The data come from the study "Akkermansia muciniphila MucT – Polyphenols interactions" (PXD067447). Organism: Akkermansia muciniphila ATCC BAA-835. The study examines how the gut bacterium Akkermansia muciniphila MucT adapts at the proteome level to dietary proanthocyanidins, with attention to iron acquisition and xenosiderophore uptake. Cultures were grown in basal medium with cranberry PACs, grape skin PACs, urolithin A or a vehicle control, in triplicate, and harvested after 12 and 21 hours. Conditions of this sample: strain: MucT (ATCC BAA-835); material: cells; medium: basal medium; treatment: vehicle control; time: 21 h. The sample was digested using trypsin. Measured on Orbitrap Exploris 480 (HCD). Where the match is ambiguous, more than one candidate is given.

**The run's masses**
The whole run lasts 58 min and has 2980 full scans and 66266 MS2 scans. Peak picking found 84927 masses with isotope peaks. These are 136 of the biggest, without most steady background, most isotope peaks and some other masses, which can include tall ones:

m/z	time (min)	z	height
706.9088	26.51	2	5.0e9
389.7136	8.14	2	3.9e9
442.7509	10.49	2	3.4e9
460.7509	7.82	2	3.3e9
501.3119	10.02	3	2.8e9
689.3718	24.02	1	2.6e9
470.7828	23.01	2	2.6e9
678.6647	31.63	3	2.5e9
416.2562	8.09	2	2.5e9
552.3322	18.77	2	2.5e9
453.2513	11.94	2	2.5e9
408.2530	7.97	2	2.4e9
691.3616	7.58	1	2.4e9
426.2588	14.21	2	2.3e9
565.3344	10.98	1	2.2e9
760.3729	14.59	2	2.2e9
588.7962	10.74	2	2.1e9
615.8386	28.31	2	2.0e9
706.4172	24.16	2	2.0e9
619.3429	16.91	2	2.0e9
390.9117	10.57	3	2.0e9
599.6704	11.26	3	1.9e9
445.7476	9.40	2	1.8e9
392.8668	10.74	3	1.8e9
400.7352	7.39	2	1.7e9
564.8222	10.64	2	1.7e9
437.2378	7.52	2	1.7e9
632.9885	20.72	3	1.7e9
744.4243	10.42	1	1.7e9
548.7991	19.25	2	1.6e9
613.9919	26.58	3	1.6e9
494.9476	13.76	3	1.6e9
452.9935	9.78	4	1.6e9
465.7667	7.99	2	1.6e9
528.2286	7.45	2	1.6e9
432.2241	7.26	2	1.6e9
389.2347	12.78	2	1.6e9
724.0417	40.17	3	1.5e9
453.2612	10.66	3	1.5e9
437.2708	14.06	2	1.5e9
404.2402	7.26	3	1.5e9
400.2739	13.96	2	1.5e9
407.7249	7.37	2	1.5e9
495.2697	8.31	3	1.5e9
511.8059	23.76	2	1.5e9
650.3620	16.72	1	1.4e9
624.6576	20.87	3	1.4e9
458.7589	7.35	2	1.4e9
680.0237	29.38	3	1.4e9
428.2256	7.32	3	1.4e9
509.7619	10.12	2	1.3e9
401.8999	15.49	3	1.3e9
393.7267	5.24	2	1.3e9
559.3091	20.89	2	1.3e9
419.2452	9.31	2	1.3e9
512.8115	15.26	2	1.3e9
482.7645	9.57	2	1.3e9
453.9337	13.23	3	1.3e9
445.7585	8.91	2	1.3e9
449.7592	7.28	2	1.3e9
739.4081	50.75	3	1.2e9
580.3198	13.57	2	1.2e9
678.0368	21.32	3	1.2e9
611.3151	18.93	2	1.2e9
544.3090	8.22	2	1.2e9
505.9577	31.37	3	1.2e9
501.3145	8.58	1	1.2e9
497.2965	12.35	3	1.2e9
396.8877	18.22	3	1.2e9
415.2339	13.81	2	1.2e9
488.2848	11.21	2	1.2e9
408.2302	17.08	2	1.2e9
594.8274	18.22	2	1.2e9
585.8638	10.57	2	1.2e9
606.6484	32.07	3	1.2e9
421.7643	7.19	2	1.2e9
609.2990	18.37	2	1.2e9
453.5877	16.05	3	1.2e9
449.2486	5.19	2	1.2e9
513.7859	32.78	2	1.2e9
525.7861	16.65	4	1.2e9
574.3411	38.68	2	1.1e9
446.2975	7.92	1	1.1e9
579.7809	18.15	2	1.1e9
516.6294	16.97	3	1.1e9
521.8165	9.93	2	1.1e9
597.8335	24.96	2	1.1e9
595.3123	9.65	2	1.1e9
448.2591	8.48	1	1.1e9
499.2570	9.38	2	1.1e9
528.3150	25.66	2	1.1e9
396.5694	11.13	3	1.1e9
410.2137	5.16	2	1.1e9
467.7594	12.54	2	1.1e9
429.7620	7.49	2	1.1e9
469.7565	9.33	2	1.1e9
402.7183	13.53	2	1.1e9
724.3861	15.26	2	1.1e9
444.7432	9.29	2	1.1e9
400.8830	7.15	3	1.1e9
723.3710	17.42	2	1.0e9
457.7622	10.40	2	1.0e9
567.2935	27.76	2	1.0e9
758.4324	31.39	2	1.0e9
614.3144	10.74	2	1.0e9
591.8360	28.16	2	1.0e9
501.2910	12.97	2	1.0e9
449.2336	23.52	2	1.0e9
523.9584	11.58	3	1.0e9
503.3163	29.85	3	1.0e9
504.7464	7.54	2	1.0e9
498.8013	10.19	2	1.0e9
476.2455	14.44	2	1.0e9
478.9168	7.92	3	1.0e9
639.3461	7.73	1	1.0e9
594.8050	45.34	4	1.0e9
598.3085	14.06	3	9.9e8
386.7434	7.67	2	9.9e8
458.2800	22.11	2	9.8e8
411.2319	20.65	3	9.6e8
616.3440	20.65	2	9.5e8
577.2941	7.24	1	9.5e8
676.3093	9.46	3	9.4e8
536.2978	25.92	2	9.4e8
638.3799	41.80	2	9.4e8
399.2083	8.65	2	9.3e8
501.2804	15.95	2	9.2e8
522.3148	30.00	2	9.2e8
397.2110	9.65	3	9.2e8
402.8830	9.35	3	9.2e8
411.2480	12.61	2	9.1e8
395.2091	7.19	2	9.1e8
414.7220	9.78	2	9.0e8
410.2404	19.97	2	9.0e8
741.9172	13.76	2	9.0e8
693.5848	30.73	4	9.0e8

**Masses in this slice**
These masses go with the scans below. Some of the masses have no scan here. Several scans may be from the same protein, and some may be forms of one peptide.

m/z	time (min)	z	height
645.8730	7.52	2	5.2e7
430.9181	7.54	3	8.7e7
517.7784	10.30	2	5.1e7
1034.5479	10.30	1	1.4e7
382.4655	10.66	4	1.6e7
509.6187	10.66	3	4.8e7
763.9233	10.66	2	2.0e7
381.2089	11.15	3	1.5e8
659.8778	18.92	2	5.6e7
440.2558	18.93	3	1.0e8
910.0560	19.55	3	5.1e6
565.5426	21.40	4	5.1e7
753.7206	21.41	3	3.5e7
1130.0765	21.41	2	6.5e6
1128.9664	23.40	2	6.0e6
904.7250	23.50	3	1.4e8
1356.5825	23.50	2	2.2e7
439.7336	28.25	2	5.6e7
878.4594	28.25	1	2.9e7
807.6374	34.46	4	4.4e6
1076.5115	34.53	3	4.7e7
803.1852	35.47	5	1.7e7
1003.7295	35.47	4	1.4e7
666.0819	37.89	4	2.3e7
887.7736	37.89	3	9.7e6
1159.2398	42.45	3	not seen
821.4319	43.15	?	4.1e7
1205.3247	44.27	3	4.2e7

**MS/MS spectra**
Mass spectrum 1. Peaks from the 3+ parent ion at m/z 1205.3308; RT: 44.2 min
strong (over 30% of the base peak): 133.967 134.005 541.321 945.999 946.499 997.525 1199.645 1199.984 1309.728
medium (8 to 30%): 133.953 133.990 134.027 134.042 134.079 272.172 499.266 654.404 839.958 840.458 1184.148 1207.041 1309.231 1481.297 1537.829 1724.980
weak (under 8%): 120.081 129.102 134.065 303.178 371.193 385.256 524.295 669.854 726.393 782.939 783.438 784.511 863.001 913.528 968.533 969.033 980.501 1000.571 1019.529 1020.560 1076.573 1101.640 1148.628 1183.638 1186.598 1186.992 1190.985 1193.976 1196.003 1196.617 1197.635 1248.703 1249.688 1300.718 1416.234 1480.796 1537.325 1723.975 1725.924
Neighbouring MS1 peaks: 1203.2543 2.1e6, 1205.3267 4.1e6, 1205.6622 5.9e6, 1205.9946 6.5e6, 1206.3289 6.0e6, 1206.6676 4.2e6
Labelled peaks: nothing assigned
Best candidate: unidentified

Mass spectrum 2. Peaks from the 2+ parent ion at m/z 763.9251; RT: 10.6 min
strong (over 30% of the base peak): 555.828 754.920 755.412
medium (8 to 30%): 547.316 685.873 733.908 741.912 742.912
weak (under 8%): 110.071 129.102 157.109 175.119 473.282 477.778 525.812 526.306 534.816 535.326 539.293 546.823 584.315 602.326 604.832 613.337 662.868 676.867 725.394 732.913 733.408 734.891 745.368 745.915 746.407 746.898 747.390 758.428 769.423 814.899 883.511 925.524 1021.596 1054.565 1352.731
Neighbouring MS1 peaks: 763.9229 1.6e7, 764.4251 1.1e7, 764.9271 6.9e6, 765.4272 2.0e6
Labelled peaks:
m/z 157.109: y1-18
m/z 175.119: y1
m/z 473.282: y4
m/z 546.823: y9-18^2
m/z 547.316: y9-17^2
m/z 555.828: y9^2
m/z 584.315: y5-18
m/z 602.326: y5
m/z 604.832: y10-17^2
m/z 613.337: y10^2
m/z 676.867: b12^2
m/z 754.920: prec-18^2
m/z 755.412: prec-17^2
m/z 758.428: y6
m/z 769.423: b7
m/z 925.524: b8
m/z 1054.565: b9
m/z 1352.731: b12
Best candidate: TTVDPVRREQGIR, 0.99
From: Uncharacterized protein (Amuc_1910, B2UNK8)

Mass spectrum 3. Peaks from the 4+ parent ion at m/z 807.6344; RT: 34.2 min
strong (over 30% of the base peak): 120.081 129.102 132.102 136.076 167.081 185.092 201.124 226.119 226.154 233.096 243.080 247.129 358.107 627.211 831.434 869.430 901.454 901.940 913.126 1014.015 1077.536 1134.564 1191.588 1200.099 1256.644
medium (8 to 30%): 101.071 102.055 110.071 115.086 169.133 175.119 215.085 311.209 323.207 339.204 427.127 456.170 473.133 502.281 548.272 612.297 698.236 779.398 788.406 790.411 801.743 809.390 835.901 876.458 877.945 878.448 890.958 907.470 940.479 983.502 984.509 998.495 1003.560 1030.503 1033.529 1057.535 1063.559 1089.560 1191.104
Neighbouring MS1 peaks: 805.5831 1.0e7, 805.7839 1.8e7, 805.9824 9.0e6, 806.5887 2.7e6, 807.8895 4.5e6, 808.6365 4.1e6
Labelled peaks:
m/z 102.055: a1
m/z 120.081: immonium F
m/z 132.102: y1
m/z 226.119: internal PGA
m/z 233.096: a2
m/z 243.080: b2-18
m/z 247.129: y2
m/z 323.207: internal PKP
m/z 339.204: internal PGAI
m/z 358.107: b3-18
m/z 473.133: b4-18
m/z 627.211: b6-18
m/z 913.126: y26^3
m/z 998.495: b20-18^2
m/z 1014.015: y18^2
m/z 1063.559: y19^2
m/z 1191.104: y22-18^2
m/z 1191.588: y22-17^2
m/z 1200.099: y22^2
m/z 1256.644: y23^2
Best candidate: EMDDPGAIGTDVPKPPKPAPARSDDFFEDI, 0.90
From: Uncharacterized protein (Amuc_1910, B2UNK8)

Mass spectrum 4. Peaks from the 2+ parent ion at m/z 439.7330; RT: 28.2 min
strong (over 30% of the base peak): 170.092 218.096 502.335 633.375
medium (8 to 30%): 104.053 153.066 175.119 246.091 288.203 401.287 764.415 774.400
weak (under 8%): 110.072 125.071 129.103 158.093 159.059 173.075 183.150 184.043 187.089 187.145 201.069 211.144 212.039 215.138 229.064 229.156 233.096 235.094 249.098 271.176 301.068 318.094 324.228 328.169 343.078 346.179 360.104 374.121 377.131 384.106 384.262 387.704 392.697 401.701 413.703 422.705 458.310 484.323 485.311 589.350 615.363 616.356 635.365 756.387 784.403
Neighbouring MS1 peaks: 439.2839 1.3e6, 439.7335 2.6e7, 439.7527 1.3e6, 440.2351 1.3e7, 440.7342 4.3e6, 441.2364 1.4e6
Labelled peaks:
m/z 104.053: immonium M
m/z 158.093: y1-17
m/z 175.119: y1
m/z 187.145: internal TL-28
m/z 215.138: internal TL
m/z 218.096: a2
m/z 229.064: b2-17
m/z 233.096: internal MT
m/z 246.091: b2
m/z 271.176: y2-17
m/z 288.203: y2
m/z 328.169: internal MTL-18
m/z 346.179: internal MTL
m/z 360.104: b3-17
m/z 377.131: b3
m/z 384.262: y3-17
m/z 401.287: y3
m/z 484.323: y4-18
m/z 485.311: y4-17
m/z 502.335: y4
m/z 615.363: y5-18
m/z 633.375: y5
m/z 764.415: y6
Best candidate: NMMTLIR, 0.99
From: Uncharacterized protein (Amuc_1910, B2UNK8)

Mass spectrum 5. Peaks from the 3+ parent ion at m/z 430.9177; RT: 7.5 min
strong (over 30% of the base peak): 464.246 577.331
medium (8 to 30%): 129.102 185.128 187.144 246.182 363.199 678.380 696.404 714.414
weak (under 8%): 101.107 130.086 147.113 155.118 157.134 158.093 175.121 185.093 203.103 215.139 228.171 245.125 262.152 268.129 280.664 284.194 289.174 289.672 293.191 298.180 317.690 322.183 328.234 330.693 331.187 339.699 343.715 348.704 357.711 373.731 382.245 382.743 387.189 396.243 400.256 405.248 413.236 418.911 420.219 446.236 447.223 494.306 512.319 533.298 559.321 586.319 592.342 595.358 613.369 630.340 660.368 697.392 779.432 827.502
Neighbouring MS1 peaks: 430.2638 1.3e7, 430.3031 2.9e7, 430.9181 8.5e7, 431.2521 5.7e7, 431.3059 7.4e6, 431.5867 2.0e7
Labelled peaks:
m/z 101.107: a1
m/z 129.102: b2^2
m/z 158.093: y1-17
m/z 175.121: y1
m/z 185.093: internal PS
m/z 187.144: internal TI-28
m/z 203.103: internal TT
m/z 215.139: internal TI
m/z 245.125: y2-17
m/z 262.152: y2
m/z 298.180: b6-18^2
m/z 328.234: b3
m/z 348.704: b7-18^2
m/z 357.711: b7^2
m/z 363.199: y3
m/z 387.189: internal PSTT
m/z 405.248: b8-18^2
m/z 446.236: y4-18
m/z 447.223: y4-17
m/z 464.246: y4
m/z 494.306: b5-18
m/z 512.319: b5
m/z 559.321: y5-18
m/z 577.331: y5
m/z 595.358: b6-18
m/z 613.369: b6
m/z 660.368: y6-18
m/z 678.380: y6
m/z 696.404: b7-18
m/z 697.392: b7-17
m/z 714.414: b7
m/z 779.432: y7
m/z 827.502: b8
Best candidate: KKAPSTTITTSR, 0.99
From: Uncharacterized protein (Amuc_1910, B2UNK8)

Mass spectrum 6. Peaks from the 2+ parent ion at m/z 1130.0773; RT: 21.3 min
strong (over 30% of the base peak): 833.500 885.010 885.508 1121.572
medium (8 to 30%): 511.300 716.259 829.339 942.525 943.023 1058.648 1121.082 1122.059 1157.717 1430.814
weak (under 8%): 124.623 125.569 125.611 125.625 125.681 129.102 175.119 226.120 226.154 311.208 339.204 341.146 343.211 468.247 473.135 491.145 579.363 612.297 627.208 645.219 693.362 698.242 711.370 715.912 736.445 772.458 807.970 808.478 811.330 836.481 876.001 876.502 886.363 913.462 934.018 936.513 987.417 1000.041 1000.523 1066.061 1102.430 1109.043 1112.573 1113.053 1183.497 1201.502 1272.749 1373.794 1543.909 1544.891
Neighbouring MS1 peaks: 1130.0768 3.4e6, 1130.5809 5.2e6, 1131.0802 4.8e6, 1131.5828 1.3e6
Against scan 3, the neutral mass is about 968.37 Da lighter. Moved by the same mass, divided by the ion's charge: that scan's y19^2 to 579.363 (y11^2 here), y22^2 to 715.912 (y14^2 here), y23^2 to 772.458 (y15^2 here).
Labelled peaks:
m/z 175.119: y1
m/z 226.120: internal PGA
m/z 226.154: internal PK
m/z 339.204: internal PGAI
m/z 341.146: internal DPGA
m/z 343.211: y3
m/z 473.135: b4-18
m/z 491.145: b4
m/z 511.300: y5
m/z 579.363: y11^2
m/z 627.208: b6-18
m/z 645.219: b6
m/z 698.242: b7-18
m/z 715.912: y14^2
m/z 716.259: b7
m/z 736.445: y7
m/z 772.458: y15^2
m/z 807.970: y16^2
m/z 808.478: y16^2+i
m/z 811.330: b8-18
m/z 829.339: b8
m/z 833.500: y8
m/z 836.481: y17^2
m/z 876.001: y18-18^2
m/z 876.502: y18-17^2
m/z 885.010: y18^2
m/z 885.508: y18^2+i
m/z 886.363: b9
m/z 934.018: y19-17^2
m/z 942.525: y19^2
m/z 943.023: y19^2+i
m/z 987.417: b10
m/z 1000.041: y20^2
m/z 1058.648: y10
m/z 1102.430: b11
m/z 1121.082: prec-18^2
m/z 1121.572: prec-17^2
m/z 1157.717: y11
m/z 1183.497: b12-18
m/z 1201.502: b12
m/z 1272.749: y12
m/z 1373.794: y13
m/z 1430.814: y14
m/z 1543.909: y15
Best candidate: EMDDPGAIGTDVPKPPKPAPAR, 0.99
From: Uncharacterized protein (Amuc_1910, B2UNK8)

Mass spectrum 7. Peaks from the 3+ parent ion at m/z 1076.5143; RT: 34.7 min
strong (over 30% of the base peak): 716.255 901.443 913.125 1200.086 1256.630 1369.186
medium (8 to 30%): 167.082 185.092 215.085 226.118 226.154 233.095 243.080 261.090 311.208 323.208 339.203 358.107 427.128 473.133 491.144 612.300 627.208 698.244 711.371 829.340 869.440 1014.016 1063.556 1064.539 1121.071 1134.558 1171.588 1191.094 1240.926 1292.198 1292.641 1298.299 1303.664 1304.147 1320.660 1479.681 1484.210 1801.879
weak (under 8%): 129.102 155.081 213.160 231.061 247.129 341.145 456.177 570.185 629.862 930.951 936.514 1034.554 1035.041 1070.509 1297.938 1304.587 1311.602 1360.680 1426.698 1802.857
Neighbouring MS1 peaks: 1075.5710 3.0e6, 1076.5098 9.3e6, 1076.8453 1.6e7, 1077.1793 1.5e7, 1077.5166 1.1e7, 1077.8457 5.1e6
Same neutral mass as scan 3, at another charge and at about the same time. Recurring here: scan 3's y2, y18^2, y19^2, y22^2 and y23^2.
Labelled peaks:
m/z 155.081: internal PG
m/z 226.118: internal PGA
m/z 226.154: internal PK
m/z 231.061: internal DD
m/z 233.095: a2
m/z 243.080: b2-18
m/z 247.129: y2
m/z 261.090: b2
m/z 323.208: internal PKP
m/z 339.203: internal PGAI
m/z 341.145: internal DPGA
m/z 358.107: b3-18
m/z 473.133: b4-18
m/z 491.144: b4
m/z 570.185: b5-18
m/z 627.208: b6-18
m/z 698.244: b7-18
m/z 716.255: b7
m/z 829.340: b8
m/z 901.443: y16^2
m/z 1014.016: y18^2
m/z 1063.556: y19^2
m/z 1070.509: prec-18^3
m/z 1121.071: b22^2
m/z 1171.588: y21^2
m/z 1191.094: y22-18^2
m/z 1200.086: y22^2
m/z 1256.630: y23^2
m/z 1311.602: y11
m/z 1320.660: y25^2
m/z 1360.680: y26-17^2
m/z 1369.186: y26^2
m/z 1426.698: b27^2
m/z 1479.681: y13
m/z 1484.210: y28^2
m/z 1801.879: y16
Best candidate: EMDDPGAIGTDVPKPPKPAPARSDDFFEDI, 0.90
From: Uncharacterized protein (Amuc_1910, B2UNK8)

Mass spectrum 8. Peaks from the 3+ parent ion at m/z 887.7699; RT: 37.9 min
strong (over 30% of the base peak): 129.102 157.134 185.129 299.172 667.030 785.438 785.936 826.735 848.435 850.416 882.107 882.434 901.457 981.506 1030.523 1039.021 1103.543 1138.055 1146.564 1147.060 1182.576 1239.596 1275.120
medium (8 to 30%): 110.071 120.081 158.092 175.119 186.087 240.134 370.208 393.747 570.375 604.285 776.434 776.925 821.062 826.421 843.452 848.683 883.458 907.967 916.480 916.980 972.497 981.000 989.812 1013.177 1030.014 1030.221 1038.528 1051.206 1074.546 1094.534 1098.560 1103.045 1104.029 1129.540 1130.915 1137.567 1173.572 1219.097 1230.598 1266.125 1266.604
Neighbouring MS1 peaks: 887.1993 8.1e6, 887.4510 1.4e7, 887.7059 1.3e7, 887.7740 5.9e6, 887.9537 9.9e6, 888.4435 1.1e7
Labelled peaks:
m/z 120.081: immonium F
m/z 157.134: a2
m/z 158.092: y1-17
m/z 175.119: y1
m/z 185.129: b2
m/z 299.172: b3
m/z 370.208: b4
m/z 393.747: y5^2
m/z 776.434: y13-18^2
m/z 776.925: y13-17^2
m/z 785.438: y13^2
m/z 785.936: y13^2+i
m/z 882.107: prec-17^3
m/z 882.434: prec-17^3+i
m/z 907.967: y15-17^2
m/z 916.480: y15^2
m/z 916.980: y15^2+i
m/z 972.497: y16-17^2
m/z 981.000: y16^2
m/z 1030.014: y17-17^2
m/z 1030.523: y17-17^2+i
m/z 1038.528: y17^2
m/z 1039.021: y17^2+i
m/z 1094.534: y18-17^2
m/z 1103.045: y18^2
m/z 1103.543: y18^2+i
m/z 1137.567: y19-18^2
m/z 1138.055: y19-17^2
m/z 1146.564: y19^2
m/z 1173.572: y20-17^2
m/z 1230.598: y21-17^2
Best candidate: IANASEDEFDEQGAAVLDRLRWR, 0.90
From: Uncharacterized protein (Amuc_1910, B2UNK8)

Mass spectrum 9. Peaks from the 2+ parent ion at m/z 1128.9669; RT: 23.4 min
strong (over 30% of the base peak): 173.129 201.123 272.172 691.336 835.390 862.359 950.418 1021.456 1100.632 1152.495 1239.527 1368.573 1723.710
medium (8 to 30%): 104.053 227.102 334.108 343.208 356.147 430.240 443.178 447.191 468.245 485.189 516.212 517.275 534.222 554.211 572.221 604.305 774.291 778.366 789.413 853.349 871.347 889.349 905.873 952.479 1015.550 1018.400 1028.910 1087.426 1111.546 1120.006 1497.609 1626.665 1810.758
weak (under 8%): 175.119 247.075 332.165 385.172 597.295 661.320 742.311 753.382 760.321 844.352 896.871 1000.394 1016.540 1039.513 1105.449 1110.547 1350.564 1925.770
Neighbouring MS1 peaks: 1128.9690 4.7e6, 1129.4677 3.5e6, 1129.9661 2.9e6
Labelled peaks:
m/z 104.053: immonium M
m/z 173.129: a2
m/z 175.119: y1
m/z 201.123: b2
m/z 227.102: internal PE
m/z 247.075: internal MD
m/z 272.172: y2
m/z 332.165: b3
m/z 334.108: internal MDS
m/z 343.208: y3
m/z 356.147: internal PEE
m/z 430.240: y4
m/z 443.178: internal SPEE
m/z 447.191: b4
m/z 485.189: internal PEEE
m/z 516.212: b5-18
m/z 517.275: y5
m/z 534.222: b5
m/z 572.221: internal PEEES
m/z 604.305: y6
m/z 691.336: y7
m/z 742.311: b7-18
m/z 760.321: b7
m/z 778.366: y8
m/z 835.390: y9
m/z 853.349: y17-18^2
m/z 862.359: y17^2
m/z 871.347: b8-18
m/z 896.871: y18-18^2
m/z 905.873: y18^2
m/z 950.418: y10
m/z 1000.394: b9-18
m/z 1018.400: b9
m/z 1021.456: y11
m/z 1028.910: y20^2
m/z 1087.426: b10-18
m/z 1152.495: y12
m/z 1239.527: y13
m/z 1350.564: y14-18
m/z 1368.573: y14
m/z 1497.609: y15
m/z 1626.665: y16
m/z 1723.710: y17
m/z 1810.758: y18
m/z 1925.770: y19
Best candidate: SLMDSPEEESMADGSSSSSAPR, 0.99
From: Uncharacterized protein (Amuc_1910, B2UNK8)

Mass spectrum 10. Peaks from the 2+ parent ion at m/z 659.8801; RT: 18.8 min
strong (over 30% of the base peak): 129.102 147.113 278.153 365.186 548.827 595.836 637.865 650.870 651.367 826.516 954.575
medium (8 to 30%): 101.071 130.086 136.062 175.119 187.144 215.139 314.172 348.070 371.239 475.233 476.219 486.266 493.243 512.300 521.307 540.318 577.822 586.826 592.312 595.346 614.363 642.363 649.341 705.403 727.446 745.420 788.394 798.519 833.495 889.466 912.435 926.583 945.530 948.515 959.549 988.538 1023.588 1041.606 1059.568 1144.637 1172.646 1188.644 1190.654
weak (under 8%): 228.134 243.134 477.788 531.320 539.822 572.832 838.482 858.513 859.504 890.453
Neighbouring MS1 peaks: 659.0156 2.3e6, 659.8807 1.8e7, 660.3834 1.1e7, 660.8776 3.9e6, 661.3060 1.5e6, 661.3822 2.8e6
Labelled peaks:
m/z 101.071: immonium Q
m/z 129.102: y1-18
m/z 130.086: y1-17
m/z 147.113: y1
m/z 187.144: a2
m/z 215.139: b2
m/z 228.134: internal VQ
m/z 278.153: y2
m/z 365.186: y3
m/z 371.239: b3
m/z 475.233: y4-18
m/z 476.219: y4-17
m/z 477.788: b8^2
m/z 486.266: b4
m/z 493.243: y4
m/z 512.300: b9-18^2
m/z 521.307: b9^2
m/z 577.822: b10-18^2
m/z 586.826: b10^2
m/z 592.312: y5
m/z 614.363: b5
m/z 650.870: prec-18^2
m/z 651.367: prec-17^2
m/z 705.403: y6
m/z 727.446: b6
m/z 798.519: a7
m/z 826.516: b7
m/z 833.495: y7
m/z 926.583: a8
m/z 948.515: y8
m/z 954.575: b8
m/z 1023.588: b9-18
m/z 1041.606: b9
m/z 1172.646: b10
Best candidate: TLRDKLVQSMK, 0.99
From: Uncharacterized protein (Amuc_1910, B2UNK8)

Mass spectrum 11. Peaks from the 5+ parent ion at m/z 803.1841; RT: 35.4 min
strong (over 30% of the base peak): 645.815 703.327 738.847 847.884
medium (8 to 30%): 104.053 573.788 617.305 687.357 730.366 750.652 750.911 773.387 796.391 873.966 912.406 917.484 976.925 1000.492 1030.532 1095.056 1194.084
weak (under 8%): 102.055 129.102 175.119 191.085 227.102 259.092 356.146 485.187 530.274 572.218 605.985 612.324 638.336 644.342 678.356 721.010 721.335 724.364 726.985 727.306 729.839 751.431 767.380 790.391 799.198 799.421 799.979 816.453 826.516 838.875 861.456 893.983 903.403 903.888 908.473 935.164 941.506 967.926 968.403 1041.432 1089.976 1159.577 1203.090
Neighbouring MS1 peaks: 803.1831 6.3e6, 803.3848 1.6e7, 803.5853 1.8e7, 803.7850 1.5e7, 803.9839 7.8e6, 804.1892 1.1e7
Labelled peaks:
m/z 102.055: immonium E
m/z 104.053: immonium M
m/z 175.119: y1
m/z 227.102: internal PE
m/z 259.092: internal EE
m/z 356.146: internal PEE
m/z 485.187: internal PEEE
m/z 530.274: y10^2
m/z 572.218: internal PEEES
m/z 573.788: y11^2
m/z 617.305: y12^2
m/z 644.342: b17^3
m/z 645.815: y13^2
m/z 687.357: b18^3
m/z 703.327: y14^2
m/z 726.985: y21^3
m/z 729.839: y15-18^2
m/z 730.366: b19^3
m/z 738.847: y15^2
m/z 773.387: b20^3
m/z 816.453: b14^2
m/z 826.516: b7
m/z 838.875: y17-18^2
m/z 847.884: y17^2
m/z 873.966: b15^2
m/z 903.403: y18-18^2
m/z 903.888: y18-17^2
m/z 908.473: b16-18^2
m/z 912.406: y18^2
m/z 917.484: b16^2
m/z 967.926: y19-18^2
m/z 976.925: y19^2
m/z 1030.532: b18^2
m/z 1089.976: y21^2
m/z 1095.056: b19^2
m/z 1159.577: b20^2
m/z 1194.084: b21-18^2
m/z 1203.090: b21^2
Best candidate: TLRDKLVQSMKSLMDSPEEESMADGSSSSSAPRPAMR, 0.90
From: Uncharacterized protein (Amuc_1910, B2UNK8)

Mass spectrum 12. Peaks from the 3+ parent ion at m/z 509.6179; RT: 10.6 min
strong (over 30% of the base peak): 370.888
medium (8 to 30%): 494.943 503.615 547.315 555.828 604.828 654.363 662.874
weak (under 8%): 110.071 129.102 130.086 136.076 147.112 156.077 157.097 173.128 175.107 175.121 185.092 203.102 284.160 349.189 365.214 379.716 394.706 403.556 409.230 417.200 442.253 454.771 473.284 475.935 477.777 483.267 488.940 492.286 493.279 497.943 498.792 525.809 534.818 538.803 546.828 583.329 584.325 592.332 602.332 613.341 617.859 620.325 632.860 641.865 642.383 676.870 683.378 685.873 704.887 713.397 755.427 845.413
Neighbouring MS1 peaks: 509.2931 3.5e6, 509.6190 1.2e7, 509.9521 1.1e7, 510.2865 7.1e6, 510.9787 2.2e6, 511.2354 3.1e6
The same neutral mass as scan 2, in a different charge state and at about the same time. The peaks in common include that scan's b12^2, y1, y4, y5, y9^2 and y10^2.
Labelled peaks:
m/z 175.107: a2
m/z 175.121: y1
m/z 185.092: b2-18
m/z 203.102: b2
m/z 284.160: b3-18
m/z 379.716: y6^2
m/z 409.230: y10^3
m/z 417.200: b4
m/z 442.253: y11^3
m/z 473.284: y4
m/z 475.935: y12^3
m/z 498.792: y8-17^2
m/z 503.615: prec-18^3
m/z 546.828: y9-18^2
m/z 547.315: y9-17^2
m/z 555.828: y9^2
m/z 584.325: y5-18
m/z 602.332: y5
m/z 604.828: y10-17^2
m/z 613.341: y10^2
m/z 620.325: b11^2
m/z 654.363: y11-17^2
m/z 662.874: y11^2
m/z 676.870: b12^2
m/z 704.887: y12-17^2
m/z 713.397: y12^2
Best candidate: TTVDPVRREQGIR, 0.99
From: Uncharacterized protein (Amuc_1910, B2UNK8)

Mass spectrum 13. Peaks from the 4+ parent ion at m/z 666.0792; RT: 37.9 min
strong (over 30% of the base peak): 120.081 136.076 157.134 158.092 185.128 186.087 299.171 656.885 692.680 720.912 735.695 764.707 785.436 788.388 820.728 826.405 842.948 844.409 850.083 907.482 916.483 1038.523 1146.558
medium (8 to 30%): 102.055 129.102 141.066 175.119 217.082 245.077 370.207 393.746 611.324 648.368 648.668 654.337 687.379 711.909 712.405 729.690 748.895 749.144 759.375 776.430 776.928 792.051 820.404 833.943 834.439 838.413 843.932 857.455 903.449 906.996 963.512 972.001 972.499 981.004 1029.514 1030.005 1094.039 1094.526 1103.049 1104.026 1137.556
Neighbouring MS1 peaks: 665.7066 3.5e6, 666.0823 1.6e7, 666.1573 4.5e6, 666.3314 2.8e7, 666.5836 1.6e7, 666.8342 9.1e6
The same neutral mass as scan 8, at another charge and at about the same time. Recurring here: scan 8's y1, y5^2, y13^2, y15^2, y16^2, y17^2, y18^2 and y19^2.
Labelled peaks:
m/z 102.055: immonium E
m/z 120.081: immonium F
m/z 157.134: a2
m/z 158.092: y1-17
m/z 175.119: y1
m/z 185.128: b2
m/z 186.087: internal AN
m/z 217.082: internal SE
m/z 245.077: internal ED
m/z 299.171: b3
m/z 370.207: b4
m/z 393.746: y5^2
m/z 611.324: y15^3
m/z 648.368: y11-17^2
m/z 654.337: y16^3
m/z 656.885: y11^2
m/z 692.680: y17^3
m/z 711.909: y12-18^2
m/z 712.405: y12-17^2
m/z 720.912: y12^2
m/z 735.695: y18^3
m/z 764.707: y19^3
m/z 776.430: y13-18^2
m/z 776.928: y13-17^2
m/z 785.436: y13^2
m/z 788.388: y20^3
m/z 826.405: y21^3
m/z 833.943: y14-18^2
m/z 834.439: y14-17^2
m/z 842.948: y14^2
m/z 850.083: y22^3
m/z 907.482: y15-18^2
m/z 916.483: y15^2
m/z 972.001: y16-18^2
m/z 972.499: y16-17^2
m/z 981.004: y16^2
m/z 1029.514: y17-18^2
m/z 1030.005: y17-17^2
m/z 1038.523: y17^2
m/z 1094.039: y18-18^2
m/z 1094.526: y18-17^2
m/z 1103.049: y18^2
m/z 1137.556: y19-18^2
m/z 1146.558: y19^2
Best candidate: IANASEDEFDEQGAAVLDRLRWR, 0.99
From: Uncharacterized protein (Amuc_1910, B2UNK8)

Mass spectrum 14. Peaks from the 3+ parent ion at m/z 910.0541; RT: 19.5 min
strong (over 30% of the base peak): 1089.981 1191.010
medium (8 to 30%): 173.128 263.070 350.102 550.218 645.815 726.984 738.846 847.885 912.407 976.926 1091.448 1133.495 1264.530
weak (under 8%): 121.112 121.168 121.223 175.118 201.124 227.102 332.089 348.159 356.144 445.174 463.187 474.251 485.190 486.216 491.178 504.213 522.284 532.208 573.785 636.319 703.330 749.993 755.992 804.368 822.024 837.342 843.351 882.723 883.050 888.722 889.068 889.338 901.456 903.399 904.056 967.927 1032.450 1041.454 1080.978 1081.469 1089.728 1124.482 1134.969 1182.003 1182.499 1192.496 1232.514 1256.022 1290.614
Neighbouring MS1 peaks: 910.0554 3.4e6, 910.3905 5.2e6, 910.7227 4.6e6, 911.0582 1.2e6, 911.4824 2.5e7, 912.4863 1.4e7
Compared with scan 9, this peptide measures about 471.22 Da heavier. The peaks in common include scan 9's b2 and y1. Moved by the same mass, divided by the ion's charge: scan 9's y20^2 to 1264.530 (y24^2 here).
Labelled peaks:
m/z 173.128: a2
m/z 175.118: y1
m/z 201.124: b2
m/z 227.102: internal PE
m/z 263.070: internal M[+15.9949]D
m/z 332.089: internal M[+15.9949]DS-18
m/z 348.159: b3
m/z 350.102: internal M[+15.9949]DS
m/z 356.144: internal PEE
m/z 445.174: b4-18
m/z 463.187: b4
m/z 474.251: y4
m/z 485.190: internal PEEE
m/z 486.216: b5-64
m/z 532.208: b5-18
m/z 550.218: b5
m/z 573.785: y11^2
m/z 645.815: y13^2
m/z 703.330: y14^2
m/z 738.846: y15^2
m/z 804.368: y16^2
m/z 843.351: y24^3
m/z 847.885: y17^2
m/z 888.722: prec-64^3
m/z 903.399: y18-18^2
m/z 904.056: prec-18^3
m/z 912.407: y18^2
m/z 967.927: y19-18^2
m/z 976.926: y19^2
m/z 1032.450: y20-18^2
m/z 1041.454: y20^2
m/z 1080.978: y21-18^2
m/z 1081.469: y21-17^2
m/z 1089.981: y21^2
m/z 1124.482: y22-18^2
m/z 1133.495: y22^2
m/z 1182.003: y23-18^2
m/z 1182.499: y23-17^2
m/z 1191.010: y23^2
m/z 1256.022: y24-17^2
m/z 1264.530: y24^2
m/z 1290.614: y13
Best candidate: SLM[+15.9949]DSPEEESMADGSSSSSAPRPAMR, 0.99
From: Uncharacterized protein (Amuc_1910, B2UNK8)

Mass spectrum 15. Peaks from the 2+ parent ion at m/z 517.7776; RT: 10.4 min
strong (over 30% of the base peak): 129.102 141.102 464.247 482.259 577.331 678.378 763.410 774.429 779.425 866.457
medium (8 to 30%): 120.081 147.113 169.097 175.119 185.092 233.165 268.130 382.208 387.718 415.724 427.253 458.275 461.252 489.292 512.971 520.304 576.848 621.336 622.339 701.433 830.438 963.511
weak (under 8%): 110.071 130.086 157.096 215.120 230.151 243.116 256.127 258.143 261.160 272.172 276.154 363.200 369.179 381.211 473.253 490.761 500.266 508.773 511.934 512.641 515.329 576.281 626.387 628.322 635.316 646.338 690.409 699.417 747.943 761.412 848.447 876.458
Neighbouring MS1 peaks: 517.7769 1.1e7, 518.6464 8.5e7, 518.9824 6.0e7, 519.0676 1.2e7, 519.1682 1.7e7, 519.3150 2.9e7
Relative to scan 5, the neutral mass is about 256.19 Da lighter. The peaks in common include scan 5's y1, y3, y4, y5, y6 and y7. Moved by the same mass: that scan's b5 to 256.127 (b3 here).
Labelled peaks:
m/z 141.102: a2
m/z 157.096: internal PS-28
m/z 169.097: b2
m/z 175.119: y1
m/z 185.092: internal PS
m/z 256.127: b3
m/z 363.200: y3
m/z 381.211: y7-18^2
m/z 464.247: y4
m/z 473.253: y9-18^2
m/z 482.259: y9^2
m/z 508.773: prec-18^2
m/z 577.331: y5
m/z 678.378: y6
m/z 761.412: y7-18
m/z 779.425: y7
m/z 848.447: y8-18
m/z 866.457: y8
m/z 963.511: y9
Best candidate: APSTTITTSR, 0.99
From: Uncharacterized protein (Amuc_1910, B2UNK8)

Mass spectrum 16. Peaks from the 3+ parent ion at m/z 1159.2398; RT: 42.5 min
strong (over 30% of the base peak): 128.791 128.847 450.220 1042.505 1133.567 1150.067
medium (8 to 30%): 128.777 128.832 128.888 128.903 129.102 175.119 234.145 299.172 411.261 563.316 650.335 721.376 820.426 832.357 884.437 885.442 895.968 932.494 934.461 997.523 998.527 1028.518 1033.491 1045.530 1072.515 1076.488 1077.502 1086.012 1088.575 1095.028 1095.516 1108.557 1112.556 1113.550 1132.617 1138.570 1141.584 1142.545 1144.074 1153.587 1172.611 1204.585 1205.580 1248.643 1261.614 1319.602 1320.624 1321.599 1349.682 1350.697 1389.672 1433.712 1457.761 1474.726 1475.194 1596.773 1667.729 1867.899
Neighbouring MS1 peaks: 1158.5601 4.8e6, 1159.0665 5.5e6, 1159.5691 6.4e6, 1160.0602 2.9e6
Labelled peaks: nothing assigned
Best candidate: unassigned
Some peaks fit a peptide that may have been co-isolated: SSSPAMRDMLKDLYASISESK (2+, m/z 1158.57): y2 234.145, y4 450.220, y6 650.335, y7 721.376, b8 832.357, y8 884.437, y9 997.523, b10 1076.488, b11 1204.585, b12 1319.602

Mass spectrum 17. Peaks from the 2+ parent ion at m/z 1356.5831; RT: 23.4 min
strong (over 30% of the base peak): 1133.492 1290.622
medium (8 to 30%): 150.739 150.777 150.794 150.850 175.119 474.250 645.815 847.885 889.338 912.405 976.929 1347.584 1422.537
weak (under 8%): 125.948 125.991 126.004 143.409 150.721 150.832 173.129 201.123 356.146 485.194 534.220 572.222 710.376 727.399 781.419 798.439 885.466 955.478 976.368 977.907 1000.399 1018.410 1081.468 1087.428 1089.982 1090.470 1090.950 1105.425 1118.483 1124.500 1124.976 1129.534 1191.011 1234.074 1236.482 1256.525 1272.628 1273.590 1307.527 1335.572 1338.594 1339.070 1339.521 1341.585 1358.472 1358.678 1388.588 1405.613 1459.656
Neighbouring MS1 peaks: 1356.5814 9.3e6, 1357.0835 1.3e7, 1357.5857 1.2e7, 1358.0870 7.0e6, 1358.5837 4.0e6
Against scan 14, the neutral mass is about 15.99 Da lighter. Recurring here: that scan's y13, y13^2, y17^2, y18^2, y19^2, y21^2, y22^2 and y23^2. Moved by the same mass, divided by the ion's charge: scan 14's b5 to 534.220, y24^2 to 1256.525.
Labelled peaks:
m/z 173.129: a2
m/z 175.119: y1
m/z 201.123: b2
m/z 356.146: internal PEE
m/z 474.250: y4
m/z 534.220: b5
m/z 572.222: internal PEEES
m/z 645.815: y13^2
m/z 710.376: y6-17
m/z 727.399: y6
m/z 781.419: y7-17
m/z 798.439: y7
m/z 847.885: y17^2
m/z 885.466: y8
m/z 912.405: y18^2
m/z 955.478: y9-17
m/z 976.929: y19^2
m/z 1000.399: b9-18
m/z 1018.410: b9
m/z 1081.468: y21-17^2
m/z 1087.428: b10-18
m/z 1089.982: y21^2
m/z 1105.425: b10
m/z 1124.500: y22-18^2
m/z 1124.976: y22-17^2
m/z 1129.534: y11-17
m/z 1133.492: y22^2
m/z 1191.011: y23^2
m/z 1236.482: b11
m/z 1256.525: y24^2
m/z 1272.628: y13-18
m/z 1273.590: y13-17
m/z 1290.622: y13
m/z 1307.527: b12
m/z 1347.584: prec-18^2
m/z 1422.537: b13
m/z 1459.656: y15-17
Best candidate: SLMDSPEEESMADGSSSSSAPRPAMR, 0.99
From: Uncharacterized protein (Amuc_1910, B2UNK8)

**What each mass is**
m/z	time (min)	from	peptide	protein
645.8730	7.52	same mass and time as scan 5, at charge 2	KKAPSTTITTSR	Uncharacterized protein (B2UNK8)
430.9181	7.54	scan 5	KKAPSTTITTSR	Uncharacterized protein (B2UNK8)
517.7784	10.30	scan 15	APSTTITTSR	Uncharacterized protein (B2UNK8)
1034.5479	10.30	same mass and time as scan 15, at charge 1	APSTTITTSR	Uncharacterized protein (B2UNK8)
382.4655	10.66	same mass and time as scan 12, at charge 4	TTVDPVRREQGIR	Uncharacterized protein (B2UNK8)
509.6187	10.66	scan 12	TTVDPVRREQGIR	Uncharacterized protein (B2UNK8)
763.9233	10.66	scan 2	TTVDPVRREQGIR	Uncharacterized protein (B2UNK8)
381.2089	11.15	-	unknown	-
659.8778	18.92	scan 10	TLRDKLVQSMK	Uncharacterized protein (B2UNK8)
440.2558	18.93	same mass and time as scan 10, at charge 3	TLRDKLVQSMK	Uncharacterized protein (B2UNK8)
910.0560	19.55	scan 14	SLM[+15.9949]DSPEEESMADGSSSSSAPRPAMR	Uncharacterized protein (B2UNK8)
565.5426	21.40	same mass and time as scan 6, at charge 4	EMDDPGAIGTDVPKPPKPAPAR	Uncharacterized protein (B2UNK8)
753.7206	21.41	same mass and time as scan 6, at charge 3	EMDDPGAIGTDVPKPPKPAPAR	Uncharacterized protein (B2UNK8)
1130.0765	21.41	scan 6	EMDDPGAIGTDVPKPPKPAPAR	Uncharacterized protein (B2UNK8)
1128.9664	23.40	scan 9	SLMDSPEEESMADGSSSSSAPR	Uncharacterized protein (B2UNK8)
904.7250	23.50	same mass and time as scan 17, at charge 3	SLMDSPEEESMADGSSSSSAPRPAMR	Uncharacterized protein (B2UNK8)
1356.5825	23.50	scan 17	SLMDSPEEESMADGSSSSSAPRPAMR	Uncharacterized protein (B2UNK8)
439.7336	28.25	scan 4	NMMTLIR	Uncharacterized protein (B2UNK8)
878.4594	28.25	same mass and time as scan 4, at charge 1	NMMTLIR	Uncharacterized protein (B2UNK8)
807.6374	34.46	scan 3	EMDDPGAIGTDVPKPPKPAPARSDDFFEDI	Uncharacterized protein (B2UNK8)
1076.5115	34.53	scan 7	EMDDPGAIGTDVPKPPKPAPARSDDFFEDI	Uncharacterized protein (B2UNK8)
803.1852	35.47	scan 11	TLRDKLVQSMKSLMDSPEEESMADGSSSSSAPRPAMR	Uncharacterized protein (B2UNK8)
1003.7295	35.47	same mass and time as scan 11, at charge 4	TLRDKLVQSMKSLMDSPEEESMADGSSSSSAPRPAMR	Uncharacterized protein (B2UNK8)
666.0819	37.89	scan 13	IANASEDEFDEQGAAVLDRLRWR	Uncharacterized protein (B2UNK8)
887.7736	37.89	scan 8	IANASEDEFDEQGAAVLDRLRWR	Uncharacterized protein (B2UNK8)
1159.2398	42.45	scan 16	unknown	-
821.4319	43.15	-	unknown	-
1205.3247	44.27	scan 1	unknown	-

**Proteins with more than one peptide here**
- Scans 2, 3, 4, 5, 6, 7, 8, 9, 10, 11, 12, 13, 14, 15 and 17: 11 peptides of Uncharacterized protein (Amuc_1910, B2UNK8). These scans cover residues 286-308, 325-381 and 385-426 of its 426 residues.